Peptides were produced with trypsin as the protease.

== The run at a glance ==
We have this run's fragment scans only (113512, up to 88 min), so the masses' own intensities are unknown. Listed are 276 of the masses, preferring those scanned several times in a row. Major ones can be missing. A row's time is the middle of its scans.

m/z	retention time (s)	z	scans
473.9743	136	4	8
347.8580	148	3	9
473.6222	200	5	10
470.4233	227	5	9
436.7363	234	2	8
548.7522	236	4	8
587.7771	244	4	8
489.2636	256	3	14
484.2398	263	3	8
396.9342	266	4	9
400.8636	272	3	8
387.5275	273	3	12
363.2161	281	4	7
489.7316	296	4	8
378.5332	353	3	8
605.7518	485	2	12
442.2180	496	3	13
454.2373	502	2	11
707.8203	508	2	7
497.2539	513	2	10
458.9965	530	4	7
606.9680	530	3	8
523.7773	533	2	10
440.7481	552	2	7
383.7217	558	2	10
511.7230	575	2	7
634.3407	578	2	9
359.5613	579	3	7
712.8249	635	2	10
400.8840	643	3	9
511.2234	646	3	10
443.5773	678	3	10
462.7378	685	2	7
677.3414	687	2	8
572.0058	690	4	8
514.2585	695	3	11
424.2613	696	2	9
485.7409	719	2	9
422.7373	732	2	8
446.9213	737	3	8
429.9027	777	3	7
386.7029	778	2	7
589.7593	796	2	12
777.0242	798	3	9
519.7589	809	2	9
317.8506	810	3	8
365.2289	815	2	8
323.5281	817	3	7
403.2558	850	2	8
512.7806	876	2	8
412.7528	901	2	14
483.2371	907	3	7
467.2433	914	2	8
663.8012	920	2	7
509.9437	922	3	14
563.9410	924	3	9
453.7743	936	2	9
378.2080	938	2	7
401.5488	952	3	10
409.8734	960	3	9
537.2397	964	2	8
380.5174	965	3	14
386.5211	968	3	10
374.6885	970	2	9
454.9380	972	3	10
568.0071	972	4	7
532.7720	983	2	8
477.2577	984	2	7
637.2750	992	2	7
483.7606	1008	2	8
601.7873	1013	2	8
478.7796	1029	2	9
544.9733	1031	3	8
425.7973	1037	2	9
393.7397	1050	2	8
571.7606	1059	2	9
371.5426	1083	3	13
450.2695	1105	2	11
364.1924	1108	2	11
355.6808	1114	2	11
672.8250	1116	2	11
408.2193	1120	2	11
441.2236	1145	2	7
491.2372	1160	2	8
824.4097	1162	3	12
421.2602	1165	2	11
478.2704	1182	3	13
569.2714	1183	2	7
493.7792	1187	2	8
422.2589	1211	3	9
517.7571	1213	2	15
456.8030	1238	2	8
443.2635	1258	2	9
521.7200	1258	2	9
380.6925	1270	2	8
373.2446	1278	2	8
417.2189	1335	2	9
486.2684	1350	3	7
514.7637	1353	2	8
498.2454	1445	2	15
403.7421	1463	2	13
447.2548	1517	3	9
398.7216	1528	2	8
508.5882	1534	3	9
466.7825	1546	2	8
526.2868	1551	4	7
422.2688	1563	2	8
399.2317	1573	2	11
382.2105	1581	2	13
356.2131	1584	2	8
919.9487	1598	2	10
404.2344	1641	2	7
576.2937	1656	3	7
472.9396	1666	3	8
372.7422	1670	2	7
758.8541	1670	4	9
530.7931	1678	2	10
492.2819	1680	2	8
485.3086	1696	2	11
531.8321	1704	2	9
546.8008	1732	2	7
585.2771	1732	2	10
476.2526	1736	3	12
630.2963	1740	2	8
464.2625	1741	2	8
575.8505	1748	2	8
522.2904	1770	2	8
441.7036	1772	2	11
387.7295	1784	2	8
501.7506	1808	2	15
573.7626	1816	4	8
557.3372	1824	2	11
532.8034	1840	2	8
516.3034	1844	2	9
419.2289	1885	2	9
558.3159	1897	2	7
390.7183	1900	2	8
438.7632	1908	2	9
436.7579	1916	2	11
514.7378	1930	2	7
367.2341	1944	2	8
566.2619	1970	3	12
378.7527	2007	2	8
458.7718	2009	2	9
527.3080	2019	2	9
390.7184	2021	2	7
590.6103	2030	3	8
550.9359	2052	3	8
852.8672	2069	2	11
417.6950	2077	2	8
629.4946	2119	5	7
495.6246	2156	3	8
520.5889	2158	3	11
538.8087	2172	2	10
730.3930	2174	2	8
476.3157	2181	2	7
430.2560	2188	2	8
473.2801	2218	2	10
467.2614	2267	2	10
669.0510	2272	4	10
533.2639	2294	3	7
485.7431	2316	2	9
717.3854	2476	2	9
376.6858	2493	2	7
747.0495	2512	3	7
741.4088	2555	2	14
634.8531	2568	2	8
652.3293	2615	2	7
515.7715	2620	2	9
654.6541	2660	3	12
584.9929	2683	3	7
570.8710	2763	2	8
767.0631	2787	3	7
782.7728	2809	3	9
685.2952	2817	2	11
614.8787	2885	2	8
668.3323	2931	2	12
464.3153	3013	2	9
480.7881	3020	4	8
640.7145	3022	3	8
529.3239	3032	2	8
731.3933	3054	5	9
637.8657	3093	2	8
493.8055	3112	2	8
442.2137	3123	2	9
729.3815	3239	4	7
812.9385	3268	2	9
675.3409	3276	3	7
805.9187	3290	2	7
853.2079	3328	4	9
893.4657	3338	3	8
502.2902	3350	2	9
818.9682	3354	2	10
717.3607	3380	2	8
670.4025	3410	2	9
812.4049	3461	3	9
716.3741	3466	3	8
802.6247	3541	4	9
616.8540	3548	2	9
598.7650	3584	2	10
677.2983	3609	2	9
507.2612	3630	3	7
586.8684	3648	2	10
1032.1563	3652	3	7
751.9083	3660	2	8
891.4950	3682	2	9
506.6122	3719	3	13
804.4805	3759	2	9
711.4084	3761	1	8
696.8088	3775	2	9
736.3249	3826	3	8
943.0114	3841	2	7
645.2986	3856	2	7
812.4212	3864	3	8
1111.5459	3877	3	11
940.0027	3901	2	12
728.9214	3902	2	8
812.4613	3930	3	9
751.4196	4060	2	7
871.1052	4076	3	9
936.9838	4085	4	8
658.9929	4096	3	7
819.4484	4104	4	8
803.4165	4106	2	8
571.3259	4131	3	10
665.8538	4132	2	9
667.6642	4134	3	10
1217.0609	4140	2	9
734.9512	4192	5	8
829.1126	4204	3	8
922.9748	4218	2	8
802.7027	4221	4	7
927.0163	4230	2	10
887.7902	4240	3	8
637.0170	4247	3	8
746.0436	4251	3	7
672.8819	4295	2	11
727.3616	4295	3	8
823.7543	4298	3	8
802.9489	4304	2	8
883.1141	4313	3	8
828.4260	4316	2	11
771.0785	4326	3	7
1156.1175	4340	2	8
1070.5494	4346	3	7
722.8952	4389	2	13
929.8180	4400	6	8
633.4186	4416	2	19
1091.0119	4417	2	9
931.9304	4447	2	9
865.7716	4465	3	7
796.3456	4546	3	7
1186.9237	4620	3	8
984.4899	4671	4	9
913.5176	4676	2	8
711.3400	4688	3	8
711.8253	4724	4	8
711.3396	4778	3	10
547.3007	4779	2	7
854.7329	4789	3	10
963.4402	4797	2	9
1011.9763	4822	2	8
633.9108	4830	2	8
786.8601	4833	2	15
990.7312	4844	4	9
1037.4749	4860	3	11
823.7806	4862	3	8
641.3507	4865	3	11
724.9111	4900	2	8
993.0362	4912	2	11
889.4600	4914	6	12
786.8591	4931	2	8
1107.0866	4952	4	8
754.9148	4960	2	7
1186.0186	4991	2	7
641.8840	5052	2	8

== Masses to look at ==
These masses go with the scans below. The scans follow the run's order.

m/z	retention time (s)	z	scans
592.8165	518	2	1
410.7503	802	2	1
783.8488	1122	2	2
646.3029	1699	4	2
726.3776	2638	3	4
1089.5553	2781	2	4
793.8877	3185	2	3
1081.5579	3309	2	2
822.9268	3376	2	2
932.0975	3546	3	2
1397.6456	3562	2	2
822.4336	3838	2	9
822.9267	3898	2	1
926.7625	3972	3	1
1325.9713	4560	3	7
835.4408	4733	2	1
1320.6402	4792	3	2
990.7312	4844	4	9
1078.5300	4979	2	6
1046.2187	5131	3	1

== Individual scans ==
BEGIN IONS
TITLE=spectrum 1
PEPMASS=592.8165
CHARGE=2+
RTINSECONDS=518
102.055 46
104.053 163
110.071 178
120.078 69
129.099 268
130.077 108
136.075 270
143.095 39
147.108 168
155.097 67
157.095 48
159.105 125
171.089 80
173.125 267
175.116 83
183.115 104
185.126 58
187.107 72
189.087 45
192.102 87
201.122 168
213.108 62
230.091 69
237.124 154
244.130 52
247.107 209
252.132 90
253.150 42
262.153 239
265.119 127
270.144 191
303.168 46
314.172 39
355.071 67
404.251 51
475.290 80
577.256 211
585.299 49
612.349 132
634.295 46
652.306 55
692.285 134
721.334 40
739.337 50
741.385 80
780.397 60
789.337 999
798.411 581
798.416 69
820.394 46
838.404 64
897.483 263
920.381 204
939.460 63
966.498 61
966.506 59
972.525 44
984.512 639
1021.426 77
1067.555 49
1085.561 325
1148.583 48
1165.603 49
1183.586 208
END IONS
Annotation:
m/z 404.251: y4
m/z 475.290: y5 +A
m/z 612.349: y6 +H
m/z 741.385: y7 +E
m/z 798.411: y8 +G
m/z 897.483: y9 +V
m/z 984.512: y10 +S
m/z 1085.561: y11 +T
m/z 201.122: b2 +VT
m/z 838.404: b9
m/z 939.460: b10 +T
m/z 780.397: y8-H2O
m/z 966.498: y10-H2O
m/z 1067.555: y11-H2O
m/z 183.115: b2-H2O
m/z 270.144: b3-H2O
m/z 820.394: b9-H2O
m/z 244.130: internal SVG
m/z 102.055: imm(E)
m/z 110.071: imm(H)
Shortlist: {"VTSVGEHAGTVK": "99%"}

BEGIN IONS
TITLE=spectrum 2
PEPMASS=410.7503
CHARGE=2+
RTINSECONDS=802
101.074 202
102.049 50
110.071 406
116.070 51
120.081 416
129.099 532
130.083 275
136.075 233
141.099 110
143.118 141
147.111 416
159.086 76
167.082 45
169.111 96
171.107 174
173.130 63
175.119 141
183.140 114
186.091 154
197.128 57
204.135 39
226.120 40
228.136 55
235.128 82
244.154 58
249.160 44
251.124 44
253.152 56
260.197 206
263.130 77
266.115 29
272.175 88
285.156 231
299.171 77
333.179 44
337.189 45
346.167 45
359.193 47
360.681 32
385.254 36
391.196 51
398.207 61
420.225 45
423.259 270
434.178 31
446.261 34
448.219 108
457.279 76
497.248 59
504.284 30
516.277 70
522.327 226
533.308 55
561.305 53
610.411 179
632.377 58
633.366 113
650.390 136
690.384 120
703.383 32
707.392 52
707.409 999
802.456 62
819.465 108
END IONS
Annotation:
m/z 147.111: y1 +K
m/z 260.197: y2 +L
m/z 423.259: y3 +Y
m/z 522.327: y4 +V
m/z 650.390: y5 +Q
m/z 707.409: y6 +G
m/z 299.171: b3 +LGQ
m/z 561.305: b5 +VY
m/z 253.152: y4-NH3^2
m/z 633.366: y5-NH3
m/z 690.384: y6-NH3
m/z 143.118: a2
m/z 533.308: a5
m/z 285.156: internal GQV
m/z 391.196: internal QVY
m/z 448.219: internal GQVY
m/z 504.284: internal QVYL
m/z 136.075: imm(Y)
Shortlist: {"LGQVYLK": "99%"}

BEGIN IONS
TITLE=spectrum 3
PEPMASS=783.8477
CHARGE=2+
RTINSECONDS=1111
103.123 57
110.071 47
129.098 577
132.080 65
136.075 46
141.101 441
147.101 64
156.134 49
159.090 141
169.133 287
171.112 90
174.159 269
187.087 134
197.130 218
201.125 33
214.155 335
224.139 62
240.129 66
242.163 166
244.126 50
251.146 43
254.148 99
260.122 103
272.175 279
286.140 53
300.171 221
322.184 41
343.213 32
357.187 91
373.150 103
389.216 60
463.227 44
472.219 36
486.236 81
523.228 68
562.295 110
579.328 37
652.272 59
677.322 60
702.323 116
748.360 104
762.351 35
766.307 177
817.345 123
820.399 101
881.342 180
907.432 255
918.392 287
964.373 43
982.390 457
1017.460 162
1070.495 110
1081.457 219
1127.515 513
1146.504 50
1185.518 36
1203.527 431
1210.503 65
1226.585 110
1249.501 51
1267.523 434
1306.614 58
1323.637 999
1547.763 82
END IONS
Annotation:
m/z 523.228: y4
m/z 881.342: y7 +END
m/z 982.390: y8 +T
m/z 1081.457: y9 +V
m/z 1210.503: y10 +E
m/z 1267.523: y11 +G
m/z 300.171: b2 +LW
m/z 486.236: b4 +GE
m/z 817.345: y7-CH4SO
m/z 918.392: y8-CH4SO
m/z 964.373: y8-H2O
m/z 1017.460: y9-CH4SO
m/z 1146.504: y10-CH4SO
m/z 1203.527: y11-CH4SO
m/z 272.175: a2
m/z 286.140: internal GEV
m/z 373.150: internal WGE
m/z 472.219: internal WGEV
m/z 159.090: imm(W)
Shortlist: {"LWGEVTENDSM(ox)NR": "99%"}

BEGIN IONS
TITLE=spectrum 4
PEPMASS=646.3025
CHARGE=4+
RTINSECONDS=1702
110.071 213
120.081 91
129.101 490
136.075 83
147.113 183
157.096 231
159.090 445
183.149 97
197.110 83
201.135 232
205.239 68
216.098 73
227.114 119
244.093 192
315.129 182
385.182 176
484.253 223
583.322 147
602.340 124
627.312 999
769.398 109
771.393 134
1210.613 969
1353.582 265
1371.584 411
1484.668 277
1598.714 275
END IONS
Annotation: -
Shortlist: no confident match

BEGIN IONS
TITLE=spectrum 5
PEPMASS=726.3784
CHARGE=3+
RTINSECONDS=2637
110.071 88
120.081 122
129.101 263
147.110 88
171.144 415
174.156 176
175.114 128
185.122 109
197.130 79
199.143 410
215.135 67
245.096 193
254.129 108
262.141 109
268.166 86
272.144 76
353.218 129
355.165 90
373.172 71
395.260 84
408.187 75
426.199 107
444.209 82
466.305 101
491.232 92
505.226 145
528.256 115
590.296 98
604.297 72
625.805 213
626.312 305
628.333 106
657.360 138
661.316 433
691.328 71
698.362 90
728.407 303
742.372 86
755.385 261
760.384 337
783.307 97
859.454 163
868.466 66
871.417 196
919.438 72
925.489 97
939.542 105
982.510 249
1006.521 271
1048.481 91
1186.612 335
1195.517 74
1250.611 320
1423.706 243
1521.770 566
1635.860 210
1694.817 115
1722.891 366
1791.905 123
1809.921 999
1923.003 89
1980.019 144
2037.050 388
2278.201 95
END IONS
Annotation:
m/z 147.110: y1 +K
m/z 262.141: y2 +D
m/z 505.226: y4 +NE
m/z 604.297: y5 +V
m/z 661.316: y6 +G
m/z 760.384: y7 +V
m/z 859.454: y8 +V
m/z 1006.521: y9 +F
m/z 1250.611: y11 +PM(ox)
m/z 625.805: y11^2
m/z 199.143: b2 +VV
m/z 373.172: y3-H2O
m/z 742.372: y7-H2O
m/z 1186.612: y11-CH4SO
m/z 395.260: b4-H2O
m/z 466.305: b5-H2O
m/z 444.209: internal PSSTA
m/z 491.232: internal PM(ox)FV
m/z 120.081: imm(F)
m/z 626.312: y11^2 13C
Shortlist: {"VVITAPSSTAPM(ox)FVVGVNEDK": "99%"}

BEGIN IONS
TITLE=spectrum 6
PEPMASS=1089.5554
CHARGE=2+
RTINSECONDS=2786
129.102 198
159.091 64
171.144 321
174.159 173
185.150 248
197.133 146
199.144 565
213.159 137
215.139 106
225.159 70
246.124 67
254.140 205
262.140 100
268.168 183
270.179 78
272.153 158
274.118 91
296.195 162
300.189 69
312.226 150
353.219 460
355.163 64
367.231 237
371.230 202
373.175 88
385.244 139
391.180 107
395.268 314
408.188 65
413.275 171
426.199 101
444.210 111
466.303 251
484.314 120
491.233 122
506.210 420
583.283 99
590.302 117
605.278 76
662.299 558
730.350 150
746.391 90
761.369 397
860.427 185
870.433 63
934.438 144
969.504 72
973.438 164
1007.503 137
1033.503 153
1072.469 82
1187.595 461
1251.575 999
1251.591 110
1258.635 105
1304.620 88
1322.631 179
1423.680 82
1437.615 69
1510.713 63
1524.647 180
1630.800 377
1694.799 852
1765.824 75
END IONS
Compared with scan 5, the neutral mass is about 0.98 Da heavier. Shared peaks include scan 5's b2 and y2. Moved by the same mass: that scan's y4 to 506.210, y5 to 605.278, y6 to 662.299, y7 to 761.369, y8 to 860.427.
Annotation:
m/z 262.140: y2 +DK
m/z 391.180: y3 +E
m/z 506.210: y4 +N(deam)
m/z 605.278: y5 +V
m/z 662.299: y6 +G
m/z 761.369: y7 +V
m/z 860.427: y8 +V
m/z 1007.503: y9 +F
m/z 1251.591: y11 +PM(ox)
m/z 1322.631: y12 +A
m/z 1423.680: y13 +T
m/z 1510.713: y14 +S
m/z 1694.799: y16 +PS
m/z 1765.824: y17 +A
m/z 199.144: b2 +VV
m/z 312.226: b3 +I
m/z 413.275: b4 +T
m/z 484.314: b5 +A
m/z 129.102: y1-H2O
m/z 373.175: y3-H2O
m/z 1187.595: y11-CH4SO
m/z 1258.635: y12-CH4SO
m/z 1304.620: y12-H2O
m/z 1630.800: y16-CH4SO
m/z 395.268: b4-H2O
m/z 466.303: b5-H2O
m/z 213.159: internal VI
m/z 215.139: internal IT
m/z 385.244: internal VITA
m/z 444.210: internal PSSTA
m/z 491.233: internal PM(ox)FV
m/z 590.302: internal PM(ox)FVV
Shortlist: {"VVITAPSSTAPM(ox)FVVGVN(deam)EDK": "80%", "VVITAPSSTAP(ox)MFVVGVN(deam)EDK": "20%"}
Localization is not certain.

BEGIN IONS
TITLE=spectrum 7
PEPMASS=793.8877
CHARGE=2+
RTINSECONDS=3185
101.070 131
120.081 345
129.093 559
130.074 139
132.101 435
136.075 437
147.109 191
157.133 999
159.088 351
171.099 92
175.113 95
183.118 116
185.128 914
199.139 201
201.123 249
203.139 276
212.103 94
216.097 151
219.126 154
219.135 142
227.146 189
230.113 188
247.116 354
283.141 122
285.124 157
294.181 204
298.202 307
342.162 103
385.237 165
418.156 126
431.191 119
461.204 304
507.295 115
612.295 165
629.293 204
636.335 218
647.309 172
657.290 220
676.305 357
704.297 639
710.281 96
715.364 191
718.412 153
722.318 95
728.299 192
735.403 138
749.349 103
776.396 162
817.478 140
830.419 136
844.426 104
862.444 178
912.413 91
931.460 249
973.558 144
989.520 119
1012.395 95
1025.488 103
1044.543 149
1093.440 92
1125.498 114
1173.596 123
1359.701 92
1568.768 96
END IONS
Annotation:
m/z 132.101: y1 +L
m/z 203.139: y2 +A
m/z 185.128: b2 +AI
m/z 385.237: b4 +IS
m/z 715.364: b8
m/z 862.444: b9 +F
m/z 1025.488: b10 +Y
m/z 844.426: b9-H2O
m/z 157.133: a2
m/z 212.103: internal TGA-H2O
m/z 216.097: internal GSA
m/z 230.113: internal TGA
m/z 120.081: imm(F)
m/z 136.075: imm(Y)
Shortlist: {"AIISGSADFYSNTGAL": "80%", "something unlisted": "20%"}

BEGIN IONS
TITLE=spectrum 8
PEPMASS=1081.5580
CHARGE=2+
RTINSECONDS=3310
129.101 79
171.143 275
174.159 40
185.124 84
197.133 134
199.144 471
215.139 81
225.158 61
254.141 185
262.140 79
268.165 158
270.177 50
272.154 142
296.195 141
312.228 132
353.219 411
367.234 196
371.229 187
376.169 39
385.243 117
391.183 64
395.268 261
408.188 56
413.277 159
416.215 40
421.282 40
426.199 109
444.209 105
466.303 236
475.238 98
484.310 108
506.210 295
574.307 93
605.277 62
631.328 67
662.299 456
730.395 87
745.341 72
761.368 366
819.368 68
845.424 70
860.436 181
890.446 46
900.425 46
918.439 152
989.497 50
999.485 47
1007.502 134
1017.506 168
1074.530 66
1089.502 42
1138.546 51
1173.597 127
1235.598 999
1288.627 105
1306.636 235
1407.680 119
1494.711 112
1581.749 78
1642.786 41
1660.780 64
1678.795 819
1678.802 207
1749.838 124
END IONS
Relative to scan 5, this peptide measures about 15.01 Da lighter. Recurring here: that scan's b2 and y2. Shifted by that mass: that scan's y11 to 1235.598.
Annotation:
m/z 262.140: y2 +DK
m/z 391.183: y3 +E
m/z 506.210: y4 +N(deam)
m/z 605.277: y5 +V
m/z 662.299: y6 +G
m/z 761.368: y7 +V
m/z 860.436: y8 +V
m/z 1007.502: y9 +F
m/z 1138.546: y10 +M
m/z 1235.598: y11 +P
m/z 1306.636: y12 +A
m/z 1407.680: y13 +T
m/z 1494.711: y14 +S
m/z 1581.749: y15 +S
m/z 1678.802: y16 +P
m/z 1749.838: y17 +A
m/z 199.144: b2 +VV
m/z 312.228: b3 +I
m/z 413.277: b4 +T
m/z 484.310: b5 +A
m/z 129.101: y1-H2O
m/z 989.497: y9-H2O
m/z 1288.627: y12-H2O
m/z 1660.780: y16-H2O
m/z 395.268: b4-H2O
m/z 466.303: b5-H2O
m/z 215.139: internal IT
m/z 376.169: internal PMF
m/z 385.243: internal VITA
m/z 444.209: internal PSSTA
m/z 475.238: internal PMFV
m/z 574.307: internal PMFVV
m/z 631.328: internal PMFVVG
Shortlist: {"VVITAPSSTAPMFVVGVN(deam)EDK": "99%"}

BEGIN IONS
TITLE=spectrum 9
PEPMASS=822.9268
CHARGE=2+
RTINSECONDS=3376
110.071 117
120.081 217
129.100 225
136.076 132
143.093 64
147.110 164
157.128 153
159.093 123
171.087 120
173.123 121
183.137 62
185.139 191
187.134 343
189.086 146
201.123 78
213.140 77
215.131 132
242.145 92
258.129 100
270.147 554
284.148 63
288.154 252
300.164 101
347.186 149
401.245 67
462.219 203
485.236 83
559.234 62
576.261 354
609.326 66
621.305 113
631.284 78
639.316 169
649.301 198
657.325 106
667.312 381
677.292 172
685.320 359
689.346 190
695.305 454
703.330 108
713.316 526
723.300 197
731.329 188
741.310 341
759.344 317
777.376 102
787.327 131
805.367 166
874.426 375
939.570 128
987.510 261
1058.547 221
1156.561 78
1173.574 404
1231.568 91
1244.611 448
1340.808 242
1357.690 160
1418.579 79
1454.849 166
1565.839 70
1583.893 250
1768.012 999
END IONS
Annotation:
m/z 462.219: y4
m/z 576.261: y5 +N
m/z 689.346: y6 +I
m/z 874.426: y8 +NA
m/z 987.510: y9 +L
m/z 1058.547: y10 +A
m/z 1173.574: y11 +D
m/z 1244.611: y12 +A
m/z 1357.690: y13 +L
m/z 189.086: b2 +TS
m/z 288.154: b3 +V
m/z 559.234: y5-NH3
m/z 270.147: b3-H2O
Shortlist: {"TSVLADALNAINN(deam)AEK": "98%"}

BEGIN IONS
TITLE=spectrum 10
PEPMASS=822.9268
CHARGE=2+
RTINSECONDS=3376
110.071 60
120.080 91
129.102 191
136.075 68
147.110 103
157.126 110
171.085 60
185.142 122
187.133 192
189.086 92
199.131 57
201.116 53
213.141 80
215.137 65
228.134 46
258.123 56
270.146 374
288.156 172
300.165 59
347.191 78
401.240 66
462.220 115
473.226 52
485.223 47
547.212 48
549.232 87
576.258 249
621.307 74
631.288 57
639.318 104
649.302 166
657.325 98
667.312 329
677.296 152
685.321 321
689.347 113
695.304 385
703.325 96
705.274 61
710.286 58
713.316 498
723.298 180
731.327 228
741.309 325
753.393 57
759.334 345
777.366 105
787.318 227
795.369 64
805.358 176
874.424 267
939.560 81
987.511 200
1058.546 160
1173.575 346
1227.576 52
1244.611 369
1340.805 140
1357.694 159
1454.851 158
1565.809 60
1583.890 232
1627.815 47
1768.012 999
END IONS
The same precursor as scan 9 and at about the same time. Recurring here: scan 9's y5, y6, y8, y9, y10, y11, y12 and y13.
Annotation:
m/z 347.191: y3 +AEK
m/z 462.220: y4 +N(deam)
m/z 576.258: y5 +N
m/z 689.347: y6 +I
m/z 874.424: y8 +NA
m/z 987.511: y9 +L
m/z 1058.546: y10 +A
m/z 1173.575: y11 +D
m/z 1244.611: y12 +A
m/z 1357.694: y13 +L
m/z 189.086: b2 +TS
m/z 288.156: b3 +V
m/z 401.240: b4 +L
m/z 129.102: y1-H2O
m/z 1227.576: y12-NH3
m/z 270.146: b3-H2O
Shortlist: {"TSVLADALNAINN(deam)AEK": "95%"}

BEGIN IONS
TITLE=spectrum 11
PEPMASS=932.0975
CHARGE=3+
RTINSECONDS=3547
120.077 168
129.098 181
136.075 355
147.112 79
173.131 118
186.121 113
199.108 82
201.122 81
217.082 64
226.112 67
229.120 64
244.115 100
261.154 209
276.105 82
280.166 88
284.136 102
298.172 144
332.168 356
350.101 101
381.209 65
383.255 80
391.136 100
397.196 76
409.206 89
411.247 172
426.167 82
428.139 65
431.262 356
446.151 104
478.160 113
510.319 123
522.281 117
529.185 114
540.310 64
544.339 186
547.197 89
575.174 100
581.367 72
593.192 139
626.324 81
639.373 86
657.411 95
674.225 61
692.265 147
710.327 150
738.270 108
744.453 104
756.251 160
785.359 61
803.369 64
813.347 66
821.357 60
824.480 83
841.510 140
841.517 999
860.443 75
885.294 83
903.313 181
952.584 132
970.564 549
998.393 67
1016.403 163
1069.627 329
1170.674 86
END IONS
Annotation:
m/z 147.112: y1 +K
m/z 261.154: y2 +N
m/z 431.262: y4 +VA
m/z 544.339: y5 +I
m/z 744.453: y7 +SL
m/z 841.517: y8 +P
m/z 970.564: y9 +E
m/z 1069.627: y10 +V
m/z 1170.674: y11 +T
m/z 350.101: b3 +DSM(ox)
m/z 478.160: b4 +Q
m/z 593.192: b5 +D
m/z 756.251: b6 +Y
m/z 903.313: b7 +F
m/z 1016.403: b8 +L
m/z 824.480: y8-NH3
m/z 529.185: b5-CH4SO
m/z 575.174: b5-H2O
m/z 885.294: b7-H2O
m/z 998.393: b8-H2O
m/z 201.122: internal TV
m/z 217.082: internal TD
m/z 229.120: internal VE
m/z 426.167: internal DYF
m/z 446.151: internal TDDN
m/z 581.367: internal PSLIVA
m/z 136.075: imm(Y)
Shortlist: {"DSM(ox)QDYFLYTDDNTVEPSLIVANK": "99%"}

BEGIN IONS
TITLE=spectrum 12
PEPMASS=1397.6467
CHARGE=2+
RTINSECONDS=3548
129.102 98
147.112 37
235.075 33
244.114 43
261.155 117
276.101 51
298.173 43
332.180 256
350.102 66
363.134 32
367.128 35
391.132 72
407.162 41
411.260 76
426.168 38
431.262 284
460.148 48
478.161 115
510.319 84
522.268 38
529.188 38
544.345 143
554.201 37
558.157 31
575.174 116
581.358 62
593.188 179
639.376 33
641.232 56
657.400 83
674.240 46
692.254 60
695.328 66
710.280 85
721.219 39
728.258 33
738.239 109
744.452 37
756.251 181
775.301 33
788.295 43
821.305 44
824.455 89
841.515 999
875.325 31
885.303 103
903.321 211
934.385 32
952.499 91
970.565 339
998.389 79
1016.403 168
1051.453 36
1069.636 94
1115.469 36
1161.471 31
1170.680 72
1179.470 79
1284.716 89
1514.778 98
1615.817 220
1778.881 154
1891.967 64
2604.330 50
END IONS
The same neutral mass as scan 11, in a different charge state and at about the same time. Recurring here: that scan's y1, y2, y4, y5, y8, y9, y10 and y11.
Annotation:
m/z 147.112: y1 +K
m/z 261.155: y2 +N
m/z 431.262: y4 +VA
m/z 544.345: y5 +I
m/z 841.515: y8 +PSL
m/z 970.565: y9 +E
m/z 1069.636: y10 +V
m/z 1170.680: y11 +T
m/z 1284.716: y12 +N
m/z 1514.778: y14 +DD
m/z 1615.817: y15 +T
m/z 1778.881: y16 +Y
m/z 1891.967: y17 +L
m/z 350.102: b3 +DSM(ox)
m/z 478.161: b4 +Q
m/z 593.188: b5 +D
m/z 756.251: b6 +Y
m/z 903.321: b7 +F
m/z 1016.403: b8 +L
m/z 1179.470: b9 +Y
m/z 129.102: y1-H2O
m/z 460.148: b4-H2O
m/z 529.188: b5-CH4SO
m/z 575.174: b5-H2O
m/z 692.254: b6-CH4SO
m/z 738.239: b6-H2O
m/z 885.303: b7-H2O
m/z 998.389: b8-H2O
m/z 1115.469: b9-CH4SO
m/z 728.258: a6
m/z 875.325: a7
m/z 235.075: internal SM(ox)
m/z 276.101: internal M(ox)Q
m/z 363.134: internal SM(ox)Q
m/z 391.132: internal M(ox)QD
m/z 411.260: internal PSLI
m/z 426.168: internal DYF
Shortlist: {"DSM(ox)QDYFLYTDDNTVEPSLIVANK": "99%"}

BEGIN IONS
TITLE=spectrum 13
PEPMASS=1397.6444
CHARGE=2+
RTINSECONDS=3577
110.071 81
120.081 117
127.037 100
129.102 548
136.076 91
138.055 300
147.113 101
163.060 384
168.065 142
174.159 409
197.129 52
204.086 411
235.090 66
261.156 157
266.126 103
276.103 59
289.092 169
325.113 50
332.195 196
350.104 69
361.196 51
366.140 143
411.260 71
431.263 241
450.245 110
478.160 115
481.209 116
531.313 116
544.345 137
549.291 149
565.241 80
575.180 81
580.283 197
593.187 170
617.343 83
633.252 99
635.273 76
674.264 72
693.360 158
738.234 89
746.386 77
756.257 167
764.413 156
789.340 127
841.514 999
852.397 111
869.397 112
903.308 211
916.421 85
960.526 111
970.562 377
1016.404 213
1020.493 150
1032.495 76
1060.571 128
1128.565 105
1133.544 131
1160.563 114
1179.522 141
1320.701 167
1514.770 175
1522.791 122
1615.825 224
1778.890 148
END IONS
The same neutral mass as scan 11, in a different charge state. Recurring here: scan 11's b7, b8, y1, y2, y4, y5, y8 and y9.
Annotation:
m/z 147.113: y1 +K
m/z 261.156: y2 +N
m/z 332.195: y3 +A
m/z 431.263: y4 +V
m/z 544.345: y5 +I
m/z 841.514: y8 +PSL
m/z 970.562: y9 +E
m/z 1514.770: y14
m/z 1615.825: y15 +T
m/z 1778.890: y16 +Y
m/z 350.104: b3 +DSM(ox)
m/z 478.160: b4 +Q
m/z 593.187: b5 +D
m/z 756.257: b6 +Y
m/z 903.308: b7 +F
m/z 1016.404: b8 +L
m/z 129.102: y1-H2O
m/z 575.180: b5-H2O
m/z 738.234: b6-H2O
m/z 411.260: internal PSLI
m/z 120.081: imm(F)
m/z 136.076: imm(Y)
Shortlist: {"DSM(ox)QDYFLYTDDNTVEPSLIVANK": "99%"}

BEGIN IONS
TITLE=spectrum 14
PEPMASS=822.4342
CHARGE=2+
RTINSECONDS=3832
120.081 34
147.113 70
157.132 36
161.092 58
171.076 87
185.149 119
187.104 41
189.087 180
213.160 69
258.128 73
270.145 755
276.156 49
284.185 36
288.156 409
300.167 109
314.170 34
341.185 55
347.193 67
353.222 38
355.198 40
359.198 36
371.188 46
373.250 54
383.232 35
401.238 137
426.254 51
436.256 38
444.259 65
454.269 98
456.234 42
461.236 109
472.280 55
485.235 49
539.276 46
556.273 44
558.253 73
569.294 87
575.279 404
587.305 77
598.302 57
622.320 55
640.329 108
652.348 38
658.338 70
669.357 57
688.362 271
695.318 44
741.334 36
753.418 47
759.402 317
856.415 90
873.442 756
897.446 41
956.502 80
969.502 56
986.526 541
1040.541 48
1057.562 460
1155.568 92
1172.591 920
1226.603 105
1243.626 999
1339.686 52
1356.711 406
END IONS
Against scan 9, this peptide measures about 0.99 Da lighter. Shared peaks include that scan's b2 and b3. Shifted by that mass: that scan's y4 to 461.236, y5 to 575.279, y6 to 688.362, y8 to 873.442, y9 to 986.526.
Annotation:
m/z 147.113: y1 +K
m/z 276.156: y2 +E
m/z 347.193: y3 +A
m/z 461.236: y4 +N
m/z 575.279: y5 +N
m/z 688.362: y6 +I
m/z 759.402: y7 +A
m/z 873.442: y8 +N
m/z 986.526: y9 +L
m/z 1057.562: y10 +A
m/z 1172.591: y11 +D
m/z 1243.626: y12 +A
m/z 622.320: y12^2
m/z 1356.711: y13 +L
m/z 189.087: b2 +TS
m/z 288.156: b3 +V
m/z 401.238: b4 +L
m/z 472.280: b5 +A
m/z 587.305: b6 +D
m/z 658.338: b7 +A
m/z 956.502: b10 +LNA
m/z 558.253: y5-NH3
m/z 856.415: y8-NH3
m/z 969.502: y9-NH3
m/z 1040.541: y10-NH3
m/z 1155.568: y11-NH3
m/z 1226.603: y12-NH3
m/z 1339.686: y13-NH3
m/z 171.076: b2-H2O
m/z 270.145: b3-H2O
m/z 383.232: b4-H2O
m/z 454.269: b5-H2O
m/z 569.294: b6-H2O
m/z 640.329: b7-H2O
m/z 753.418: b8-H2O
m/z 161.092: a2
m/z 213.160: internal VL
Shortlist: {"TSVLADALNAINNAEK": "99%"}

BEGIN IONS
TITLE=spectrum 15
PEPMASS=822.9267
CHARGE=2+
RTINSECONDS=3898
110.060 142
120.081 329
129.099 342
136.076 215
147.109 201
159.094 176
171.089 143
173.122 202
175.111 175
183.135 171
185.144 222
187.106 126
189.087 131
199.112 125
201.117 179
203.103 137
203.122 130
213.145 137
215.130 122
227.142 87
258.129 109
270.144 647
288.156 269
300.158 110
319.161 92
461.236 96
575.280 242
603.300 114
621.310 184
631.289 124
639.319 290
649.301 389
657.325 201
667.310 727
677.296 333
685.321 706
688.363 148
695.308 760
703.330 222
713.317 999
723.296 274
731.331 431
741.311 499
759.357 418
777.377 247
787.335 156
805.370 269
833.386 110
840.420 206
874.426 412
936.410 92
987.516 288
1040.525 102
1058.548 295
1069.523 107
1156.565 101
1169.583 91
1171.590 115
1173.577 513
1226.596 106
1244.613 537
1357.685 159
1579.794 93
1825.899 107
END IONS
The same precursor as scan 9, but 9 min later. A modification may sit on another residue here, which would move the fragments between the two sites. Shared peaks include scan 9's b2, b3, y8, y9, y10, y11, y12 and y13.
Annotation:
m/z 461.236: y4
m/z 575.280: y5 +N
m/z 688.363: y6 +I
m/z 874.426: y8 +N(deam)A
m/z 987.516: y9 +L
m/z 1058.548: y10 +A
m/z 1173.577: y11 +D
m/z 1244.613: y12 +A
m/z 1357.685: y13 +L
m/z 189.087: b2 +TS
m/z 288.156: b3 +V
m/z 1226.596: y12-H2O
m/z 270.144: b3-H2O
m/z 300.158: internal LAD
Shortlist: {"TSVLADALN(deam)AINNAEK": "95%"}

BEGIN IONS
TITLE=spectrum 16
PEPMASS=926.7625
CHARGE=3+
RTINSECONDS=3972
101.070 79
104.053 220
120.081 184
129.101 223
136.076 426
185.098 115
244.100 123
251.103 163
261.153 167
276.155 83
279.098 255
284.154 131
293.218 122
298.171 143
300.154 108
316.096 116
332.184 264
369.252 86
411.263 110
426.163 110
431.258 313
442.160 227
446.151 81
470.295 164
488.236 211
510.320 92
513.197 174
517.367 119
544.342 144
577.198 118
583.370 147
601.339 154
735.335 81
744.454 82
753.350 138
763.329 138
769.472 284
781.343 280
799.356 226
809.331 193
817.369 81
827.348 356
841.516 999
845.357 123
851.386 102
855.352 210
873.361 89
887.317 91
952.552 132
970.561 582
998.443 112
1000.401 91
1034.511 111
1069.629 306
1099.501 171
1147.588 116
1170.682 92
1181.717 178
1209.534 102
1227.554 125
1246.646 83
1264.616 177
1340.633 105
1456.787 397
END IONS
Compared with scan 11, this peptide measures about 16.00 Da lighter. The peaks in common include scan 11's y2, y4, y5, y7, y8, y9, y10 and y11. Moved by the same mass: that scan's b5 to 577.198, b7 to 887.317, b8 to 1000.401.
Annotation:
m/z 261.153: y2 +NK
m/z 431.258: y4 +VA
m/z 544.342: y5 +I
m/z 744.454: y7 +SL
m/z 841.516: y8 +P
m/z 970.561: y9 +E
m/z 1069.629: y10 +V
m/z 1170.682: y11 +T
m/z 577.198: b5
m/z 887.317: b7 +YF
m/z 1000.401: b8 +L
m/z 129.101: y1-H2O
m/z 952.552: y9-H2O
m/z 316.096: b3-H2O
m/z 426.163: internal DYF
m/z 446.151: internal TDDN
m/z 101.070: imm(Q)
m/z 104.053: imm(M)
m/z 120.081: imm(F)
m/z 136.076: imm(Y)
Shortlist: {"DSMQDYFLYTDDNTVEPSLIVANK": "90%"}

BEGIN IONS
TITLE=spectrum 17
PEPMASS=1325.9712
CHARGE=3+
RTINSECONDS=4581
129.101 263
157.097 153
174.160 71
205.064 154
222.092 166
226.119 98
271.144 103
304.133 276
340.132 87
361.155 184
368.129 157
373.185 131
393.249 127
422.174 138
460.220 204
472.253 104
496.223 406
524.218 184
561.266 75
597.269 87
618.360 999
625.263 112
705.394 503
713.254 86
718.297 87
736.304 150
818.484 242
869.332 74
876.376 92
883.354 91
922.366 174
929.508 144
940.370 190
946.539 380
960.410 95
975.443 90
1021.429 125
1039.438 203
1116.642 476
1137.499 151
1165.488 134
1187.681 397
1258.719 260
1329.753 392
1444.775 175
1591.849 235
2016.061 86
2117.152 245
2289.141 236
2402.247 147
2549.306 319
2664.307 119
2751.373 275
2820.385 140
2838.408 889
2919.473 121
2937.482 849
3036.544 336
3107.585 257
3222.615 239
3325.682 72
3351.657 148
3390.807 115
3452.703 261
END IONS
Annotation:
m/z 393.249: y3 +FVK
m/z 618.360: y5 +PQ
m/z 705.394: y6 +S
m/z 818.484: y7 +L
m/z 946.539: y8 +Q
m/z 1116.642: y10 +GI
m/z 1187.681: y11 +A
m/z 1258.719: y12 +A
m/z 1329.753: y13 +A
m/z 1444.775: y14 +D
m/z 1591.849: y15 +F
m/z 2016.061: y19
m/z 2289.141: y22 +GDT
m/z 2402.247: y23 +L
m/z 2549.306: y24 +F
m/z 2664.307: y25 +D
m/z 2751.373: y26 +S
m/z 2838.408: y27 +S
m/z 2937.482: y28 +V
m/z 3036.544: y29 +V
m/z 3107.585: y30 +A
m/z 3222.615: y31 +D
m/z 3351.657: y32 +E
m/z 3452.703: y33 +T
m/z 157.097: b2 +GV
m/z 304.133: b3 +M(ox)
m/z 361.155: b4 +G
m/z 524.218: b5 +Y
m/z 625.263: b6 +T
m/z 869.332: b8 +ED
m/z 940.370: b9 +A
m/z 1039.438: b10 +V
m/z 929.508: y8-NH3
m/z 2820.385: y27-H2O
m/z 2919.473: y28-H2O
m/z 460.220: b5-CH4SO
m/z 561.266: b6-CH4SO
m/z 736.304: b7-H2O
m/z 876.376: b9-CH4SO
m/z 922.366: b9-H2O
m/z 975.443: b10-CH4SO
m/z 1021.429: b10-H2O
m/z 129.101: a2
m/z 496.223: a5
m/z 597.269: a6
m/z 205.064: internal M(ox)G
m/z 226.119: internal PQ
m/z 368.129: internal M(ox)GY
m/z 373.185: internal PQF
m/z 472.253: internal PQFV
Shortlist: {"GVM(ox)GYTEDAVVSSDFLGDTHSSIFDAAAGIQLSPQFVK": "99%"}

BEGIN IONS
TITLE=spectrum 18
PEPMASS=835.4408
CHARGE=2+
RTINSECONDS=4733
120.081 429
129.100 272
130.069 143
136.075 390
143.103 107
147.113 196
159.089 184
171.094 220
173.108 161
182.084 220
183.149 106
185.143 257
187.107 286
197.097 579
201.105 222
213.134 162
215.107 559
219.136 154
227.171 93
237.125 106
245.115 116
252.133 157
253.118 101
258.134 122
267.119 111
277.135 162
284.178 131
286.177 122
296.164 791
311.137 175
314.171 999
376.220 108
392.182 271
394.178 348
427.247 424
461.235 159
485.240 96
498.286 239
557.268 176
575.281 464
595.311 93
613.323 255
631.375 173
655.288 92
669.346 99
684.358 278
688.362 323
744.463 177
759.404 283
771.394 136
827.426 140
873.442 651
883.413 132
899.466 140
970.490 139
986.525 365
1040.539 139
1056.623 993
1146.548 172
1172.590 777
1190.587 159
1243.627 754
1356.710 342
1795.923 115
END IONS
Against scan 14, this peptide measures about 26.01 Da heavier. Recurring here: that scan's y5, y6, y7, y8, y9, y11, y12 and y13. Shifted by that mass: scan 14's b3 to 314.171, b6 to 613.323, b7 to 684.358.
Annotation:
m/z 147.113: y1 +K
m/z 461.235: y4 +NAE
m/z 575.281: y5 +N
m/z 688.362: y6 +I
m/z 759.404: y7 +A
m/z 873.442: y8 +N
m/z 986.525: y9 +L
m/z 1172.590: y11 +DA
m/z 1243.627: y12 +A
m/z 1356.710: y13 +L
m/z 314.171: b3 +(+26)-TSV
m/z 613.323: b6 +LAD
m/z 684.358: b7 +A
m/z 557.268: y5-H2O
m/z 1040.539: y10-NH3
m/z 296.164: b3-H2O
m/z 595.311: b6-H2O
m/z 187.107: a2
m/z 286.177: a3
Shortlist: {"(+26)-TSVLADALNAINNAEK": "90%"}

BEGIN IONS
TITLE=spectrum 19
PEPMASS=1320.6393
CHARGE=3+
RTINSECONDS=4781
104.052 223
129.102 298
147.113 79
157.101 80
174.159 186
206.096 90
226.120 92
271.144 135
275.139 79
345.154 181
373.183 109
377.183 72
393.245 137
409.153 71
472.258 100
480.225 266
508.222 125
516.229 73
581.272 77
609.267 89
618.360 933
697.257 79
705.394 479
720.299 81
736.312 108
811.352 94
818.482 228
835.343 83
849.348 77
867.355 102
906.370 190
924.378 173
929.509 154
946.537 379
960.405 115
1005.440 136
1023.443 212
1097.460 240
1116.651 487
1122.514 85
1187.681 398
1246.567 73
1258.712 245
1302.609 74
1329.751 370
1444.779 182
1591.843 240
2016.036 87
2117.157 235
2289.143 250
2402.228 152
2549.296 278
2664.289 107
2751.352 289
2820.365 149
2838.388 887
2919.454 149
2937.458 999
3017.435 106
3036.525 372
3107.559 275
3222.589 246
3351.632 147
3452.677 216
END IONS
Against scan 17, the neutral mass is about 16.00 Da lighter. The peaks in common include that scan's y26, y27, y28, y29, y30, y31, y32 and y33. Moved by the same mass: scan 17's b4 to 345.154, b5 to 508.222, b6 to 609.267, b9 to 924.378, b10 to 1023.443.
Annotation:
m/z 147.113: y1 +K
m/z 393.245: y3 +FV
m/z 618.360: y5 +PQ
m/z 705.394: y6 +S
m/z 818.482: y7 +L
m/z 946.537: y8 +Q
m/z 1187.681: y11 +AGI
m/z 1258.712: y12 +A
m/z 1329.751: y13 +A
m/z 1444.779: y14 +D
m/z 1591.843: y15 +F
m/z 2016.036: y19
m/z 2289.143: y22 +GDT
m/z 2402.228: y23 +L
m/z 2549.296: y24 +F
m/z 2751.352: y26 +SD
m/z 2838.388: y27 +S
m/z 2937.458: y28 +V
m/z 3036.525: y29 +V
m/z 3107.559: y30 +A
m/z 3222.589: y31 +D
m/z 3351.632: y32 +E
m/z 3452.677: y33 +T
m/z 345.154: b4
m/z 508.222: b5 +Y
m/z 609.267: b6 +T
m/z 924.378: b9 +EDA
m/z 1023.443: b10 +V
m/z 1122.514: b11 +V
m/z 929.509: y8-NH3
m/z 2820.365: y27-H2O
m/z 2919.454: y28-H2O
m/z 720.299: b7-H2O
m/z 906.370: b9-H2O
m/z 1005.440: b10-H2O
m/z 129.102: a2
m/z 480.225: a5
m/z 581.272: a6
m/z 226.120: internal PQ
m/z 373.183: internal PQF
m/z 472.258: internal PQFV
m/z 104.052: imm(M)
Shortlist: {"GVMGYTEDAVVSSDFLGDTHSSIFDAAAGIQLSPQFVK": "99%"}

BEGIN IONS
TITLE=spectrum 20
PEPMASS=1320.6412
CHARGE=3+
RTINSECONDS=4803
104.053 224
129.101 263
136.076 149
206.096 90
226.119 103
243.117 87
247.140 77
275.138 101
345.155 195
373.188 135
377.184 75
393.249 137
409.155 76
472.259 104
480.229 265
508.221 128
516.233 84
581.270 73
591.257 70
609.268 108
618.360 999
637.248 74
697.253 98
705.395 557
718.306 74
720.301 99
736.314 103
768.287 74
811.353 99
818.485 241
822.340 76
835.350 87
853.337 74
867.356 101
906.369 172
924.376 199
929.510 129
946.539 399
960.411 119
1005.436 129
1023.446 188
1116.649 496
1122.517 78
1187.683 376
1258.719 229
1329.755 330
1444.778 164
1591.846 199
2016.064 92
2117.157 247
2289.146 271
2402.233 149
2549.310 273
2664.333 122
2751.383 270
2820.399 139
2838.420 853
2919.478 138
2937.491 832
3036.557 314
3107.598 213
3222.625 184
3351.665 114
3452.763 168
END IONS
The same precursor as scan 19 and at about the same time. The peaks in common include scan 19's y24, y26, y27, y28, y29, y30, y31 and y32.
Annotation:
m/z 393.249: y3 +FVK
m/z 618.360: y5 +PQ
m/z 705.395: y6 +S
m/z 818.485: y7 +L
m/z 946.539: y8 +Q
m/z 1116.649: y10 +GI
m/z 1187.683: y11 +A
m/z 1258.719: y12 +A
m/z 1329.755: y13 +A
m/z 1444.778: y14 +D
m/z 1591.846: y15 +F
m/z 2016.064: y19
m/z 2289.146: y22 +GDT
m/z 2402.233: y23 +L
m/z 2549.310: y24 +F
m/z 2664.333: y25 +D
m/z 2751.383: y26 +S
m/z 2838.420: y27 +S
m/z 2937.491: y28 +V
m/z 3036.557: y29 +V
m/z 3107.598: y30 +A
m/z 3222.625: y31 +D
m/z 3351.665: y32 +E
m/z 345.155: b4
m/z 508.221: b5 +Y
m/z 609.268: b6 +T
m/z 853.337: b8 +ED
m/z 924.376: b9 +A
m/z 1023.446: b10 +V
m/z 1122.517: b11 +V
m/z 929.510: y8-NH3
m/z 2820.399: y27-H2O
m/z 2919.478: y28-H2O
m/z 591.257: b6-H2O
m/z 720.301: b7-H2O
m/z 906.369: b9-H2O
m/z 1005.436: b10-H2O
m/z 129.101: a2
m/z 480.229: a5
m/z 226.119: internal PQ
m/z 373.188: internal PQF
m/z 472.259: internal PQFV
m/z 104.053: imm(M)
m/z 136.076: imm(Y)
Shortlist: {"GVMGYTEDAVVSSDFLGDTHSSIFDAAAGIQLSPQFVK": "99%"}

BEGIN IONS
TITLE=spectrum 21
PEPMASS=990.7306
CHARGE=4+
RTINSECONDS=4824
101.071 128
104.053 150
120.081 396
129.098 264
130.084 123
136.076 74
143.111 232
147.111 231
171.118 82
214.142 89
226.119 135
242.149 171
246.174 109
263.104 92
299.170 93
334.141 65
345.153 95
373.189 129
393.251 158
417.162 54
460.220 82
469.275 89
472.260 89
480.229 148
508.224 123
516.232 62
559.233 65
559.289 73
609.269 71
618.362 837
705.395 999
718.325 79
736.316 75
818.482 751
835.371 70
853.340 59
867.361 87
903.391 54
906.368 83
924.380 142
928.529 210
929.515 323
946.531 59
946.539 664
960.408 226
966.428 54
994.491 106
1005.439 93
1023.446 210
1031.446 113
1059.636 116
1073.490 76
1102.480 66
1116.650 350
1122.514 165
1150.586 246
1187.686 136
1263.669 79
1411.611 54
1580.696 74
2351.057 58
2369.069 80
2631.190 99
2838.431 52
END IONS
The same neutral mass as scan 19, in a different charge state. The peaks in common include that scan's y1, y3, y5, y6, y7, y8, y11 and y27.
Annotation:
m/z 147.111: y1 +K
m/z 393.251: y3 +FV
m/z 618.362: y5 +PQ
m/z 705.395: y6 +S
m/z 818.482: y7 +L
m/z 946.539: y8 +Q
m/z 1059.636: y9 +I
m/z 1116.650: y10 +G
m/z 1187.686: y11 +A
m/z 2838.431: y27
m/z 508.224: b5
m/z 609.269: b6 +T
m/z 853.340: b8 +ED
m/z 924.380: b9 +A
m/z 1023.446: b10 +V
m/z 1122.514: b11 +V
m/z 1411.611: b14 +SSD
m/z 2369.069: b23
m/z 2631.190: b25 +FD
m/z 130.084: y1-NH3
m/z 928.529: y8-H2O
m/z 929.515: y8-NH3
m/z 906.368: b9-H2O
m/z 1005.439: b10-H2O
m/z 2351.057: b23-H2O
m/z 480.229: a5
m/z 226.119: internal PQ
m/z 242.149: internal IQ
m/z 263.104: internal DF
m/z 299.170: internal GIQ
m/z 334.141: internal FDA
m/z 373.189: internal PQF
m/z 417.162: internal TEDA
m/z 460.220: internal SPQF
m/z 472.260: internal PQFV
m/z 101.071: imm(Q)
m/z 104.053: imm(M)
m/z 120.081: imm(F)
m/z 136.076: imm(Y)
Shortlist: {"GVMGYTEDAVVSSDFLGDTHSSIFDAAAGIQLSPQFVK": "99%"}

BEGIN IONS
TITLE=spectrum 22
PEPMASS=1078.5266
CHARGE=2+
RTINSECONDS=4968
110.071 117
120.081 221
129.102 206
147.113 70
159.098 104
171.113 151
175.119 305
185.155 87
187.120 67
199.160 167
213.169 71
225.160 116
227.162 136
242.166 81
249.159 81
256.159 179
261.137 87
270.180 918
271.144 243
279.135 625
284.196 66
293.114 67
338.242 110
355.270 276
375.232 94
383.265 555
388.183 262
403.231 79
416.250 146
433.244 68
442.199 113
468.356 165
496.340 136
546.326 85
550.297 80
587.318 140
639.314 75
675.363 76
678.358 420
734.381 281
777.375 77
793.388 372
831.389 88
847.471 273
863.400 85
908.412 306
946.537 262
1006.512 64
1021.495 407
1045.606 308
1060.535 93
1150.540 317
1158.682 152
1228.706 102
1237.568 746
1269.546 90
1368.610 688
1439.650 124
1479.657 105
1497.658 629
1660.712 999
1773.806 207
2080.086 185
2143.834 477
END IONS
Annotation:
m/z 175.119: y1 +R
m/z 403.231: y3 +ID
m/z 550.297: y4 +F
m/z 678.358: y5 +Q
m/z 793.388: y6 +D
m/z 908.412: y7 +D
m/z 1021.495: y8 +L
m/z 1150.540: y9 +E
m/z 1237.568: y10 +S
m/z 1368.610: y11 +M
m/z 1497.658: y12 +E
m/z 1660.712: y13 +Y
m/z 1773.806: y14 +I
m/z 171.113: b2 +LG
m/z 270.180: b3 +V
m/z 383.265: b4 +L
m/z 1479.657: y12-H2O
m/z 355.270: a4
m/z 293.114: internal YE
m/z 120.081: imm(F)
Shortlist: {"LGVLIYEMSELDDQFIDR": "90%"}

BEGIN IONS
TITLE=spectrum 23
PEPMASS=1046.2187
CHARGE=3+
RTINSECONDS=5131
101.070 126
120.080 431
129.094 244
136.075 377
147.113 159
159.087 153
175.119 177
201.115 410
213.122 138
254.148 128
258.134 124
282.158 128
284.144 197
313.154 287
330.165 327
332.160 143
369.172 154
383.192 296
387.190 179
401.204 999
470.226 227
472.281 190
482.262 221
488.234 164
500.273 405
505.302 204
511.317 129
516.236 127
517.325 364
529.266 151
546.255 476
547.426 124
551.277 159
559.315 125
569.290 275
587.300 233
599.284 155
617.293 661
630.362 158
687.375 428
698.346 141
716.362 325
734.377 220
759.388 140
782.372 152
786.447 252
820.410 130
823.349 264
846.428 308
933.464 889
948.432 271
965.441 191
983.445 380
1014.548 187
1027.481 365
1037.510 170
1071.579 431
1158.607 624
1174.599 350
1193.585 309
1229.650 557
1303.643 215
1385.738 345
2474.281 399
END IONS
Annotation:
m/z 175.119: y1 +R
m/z 687.375: y7
m/z 786.447: y8 +V
m/z 1014.548: y10 +DL
m/z 1071.579: y11 +G
m/z 1158.607: y12 +S
m/z 1229.650: y13 +A
m/z 1385.738: y15 +GV
m/z 983.445: b8
m/z 1193.585: b10 +PI
m/z 965.441: b8-H2O
m/z 332.160: internal PAY
m/z 101.070: imm(Q)
m/z 120.080: imm(F)
m/z 136.075: imm(Y)
Shortlist: {"TYTFEQNVPIPAYLIGVASGDLVSASIGPR with an M+1 precursor": "90%"}

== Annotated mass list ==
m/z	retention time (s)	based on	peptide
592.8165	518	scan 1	VTSVGEHAGTVK
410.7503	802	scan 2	LGQVYLK
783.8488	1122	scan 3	LWGEVTENDSM(ox)NR
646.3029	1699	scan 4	no label
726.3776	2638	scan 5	VVITAPSSTAPM(ox)FVVGVNEDK
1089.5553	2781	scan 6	VVITAPSSTAPM(ox)FVVGVN(deam)EDK (site uncertain)
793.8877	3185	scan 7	AIISGSADFYSNTGAL (uncertain)
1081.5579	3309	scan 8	VVITAPSSTAPMFVVGVN(deam)EDK
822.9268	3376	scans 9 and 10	TSVLADALNAINN(deam)AEK
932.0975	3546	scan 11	DSM(ox)QDYFLYTDDNTVEPSLIVANK
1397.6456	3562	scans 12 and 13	DSM(ox)QDYFLYTDDNTVEPSLIVANK
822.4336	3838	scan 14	TSVLADALNAINNAEK
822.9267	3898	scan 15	TSVLADALN(deam)AINNAEK
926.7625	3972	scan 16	DSMQDYFLYTDDNTVEPSLIVANK
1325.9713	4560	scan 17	GVM(ox)GYTEDAVVSSDFLGDTHSSIFDAAAGIQLSPQFVK
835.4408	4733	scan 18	(+26)-TSVLADALNAINNAEK
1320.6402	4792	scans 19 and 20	GVMGYTEDAVVSSDFLGDTHSSIFDAAAGIQLSPQFVK
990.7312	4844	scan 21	GVMGYTEDAVVSSDFLGDTHSSIFDAAAGIQLSPQFVK
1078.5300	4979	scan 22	LGVLIYEMSELDDQFIDR
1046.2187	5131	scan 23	TYTFEQNVPIPAYLIGVASGDLVSASIGPR with an M+1 precursor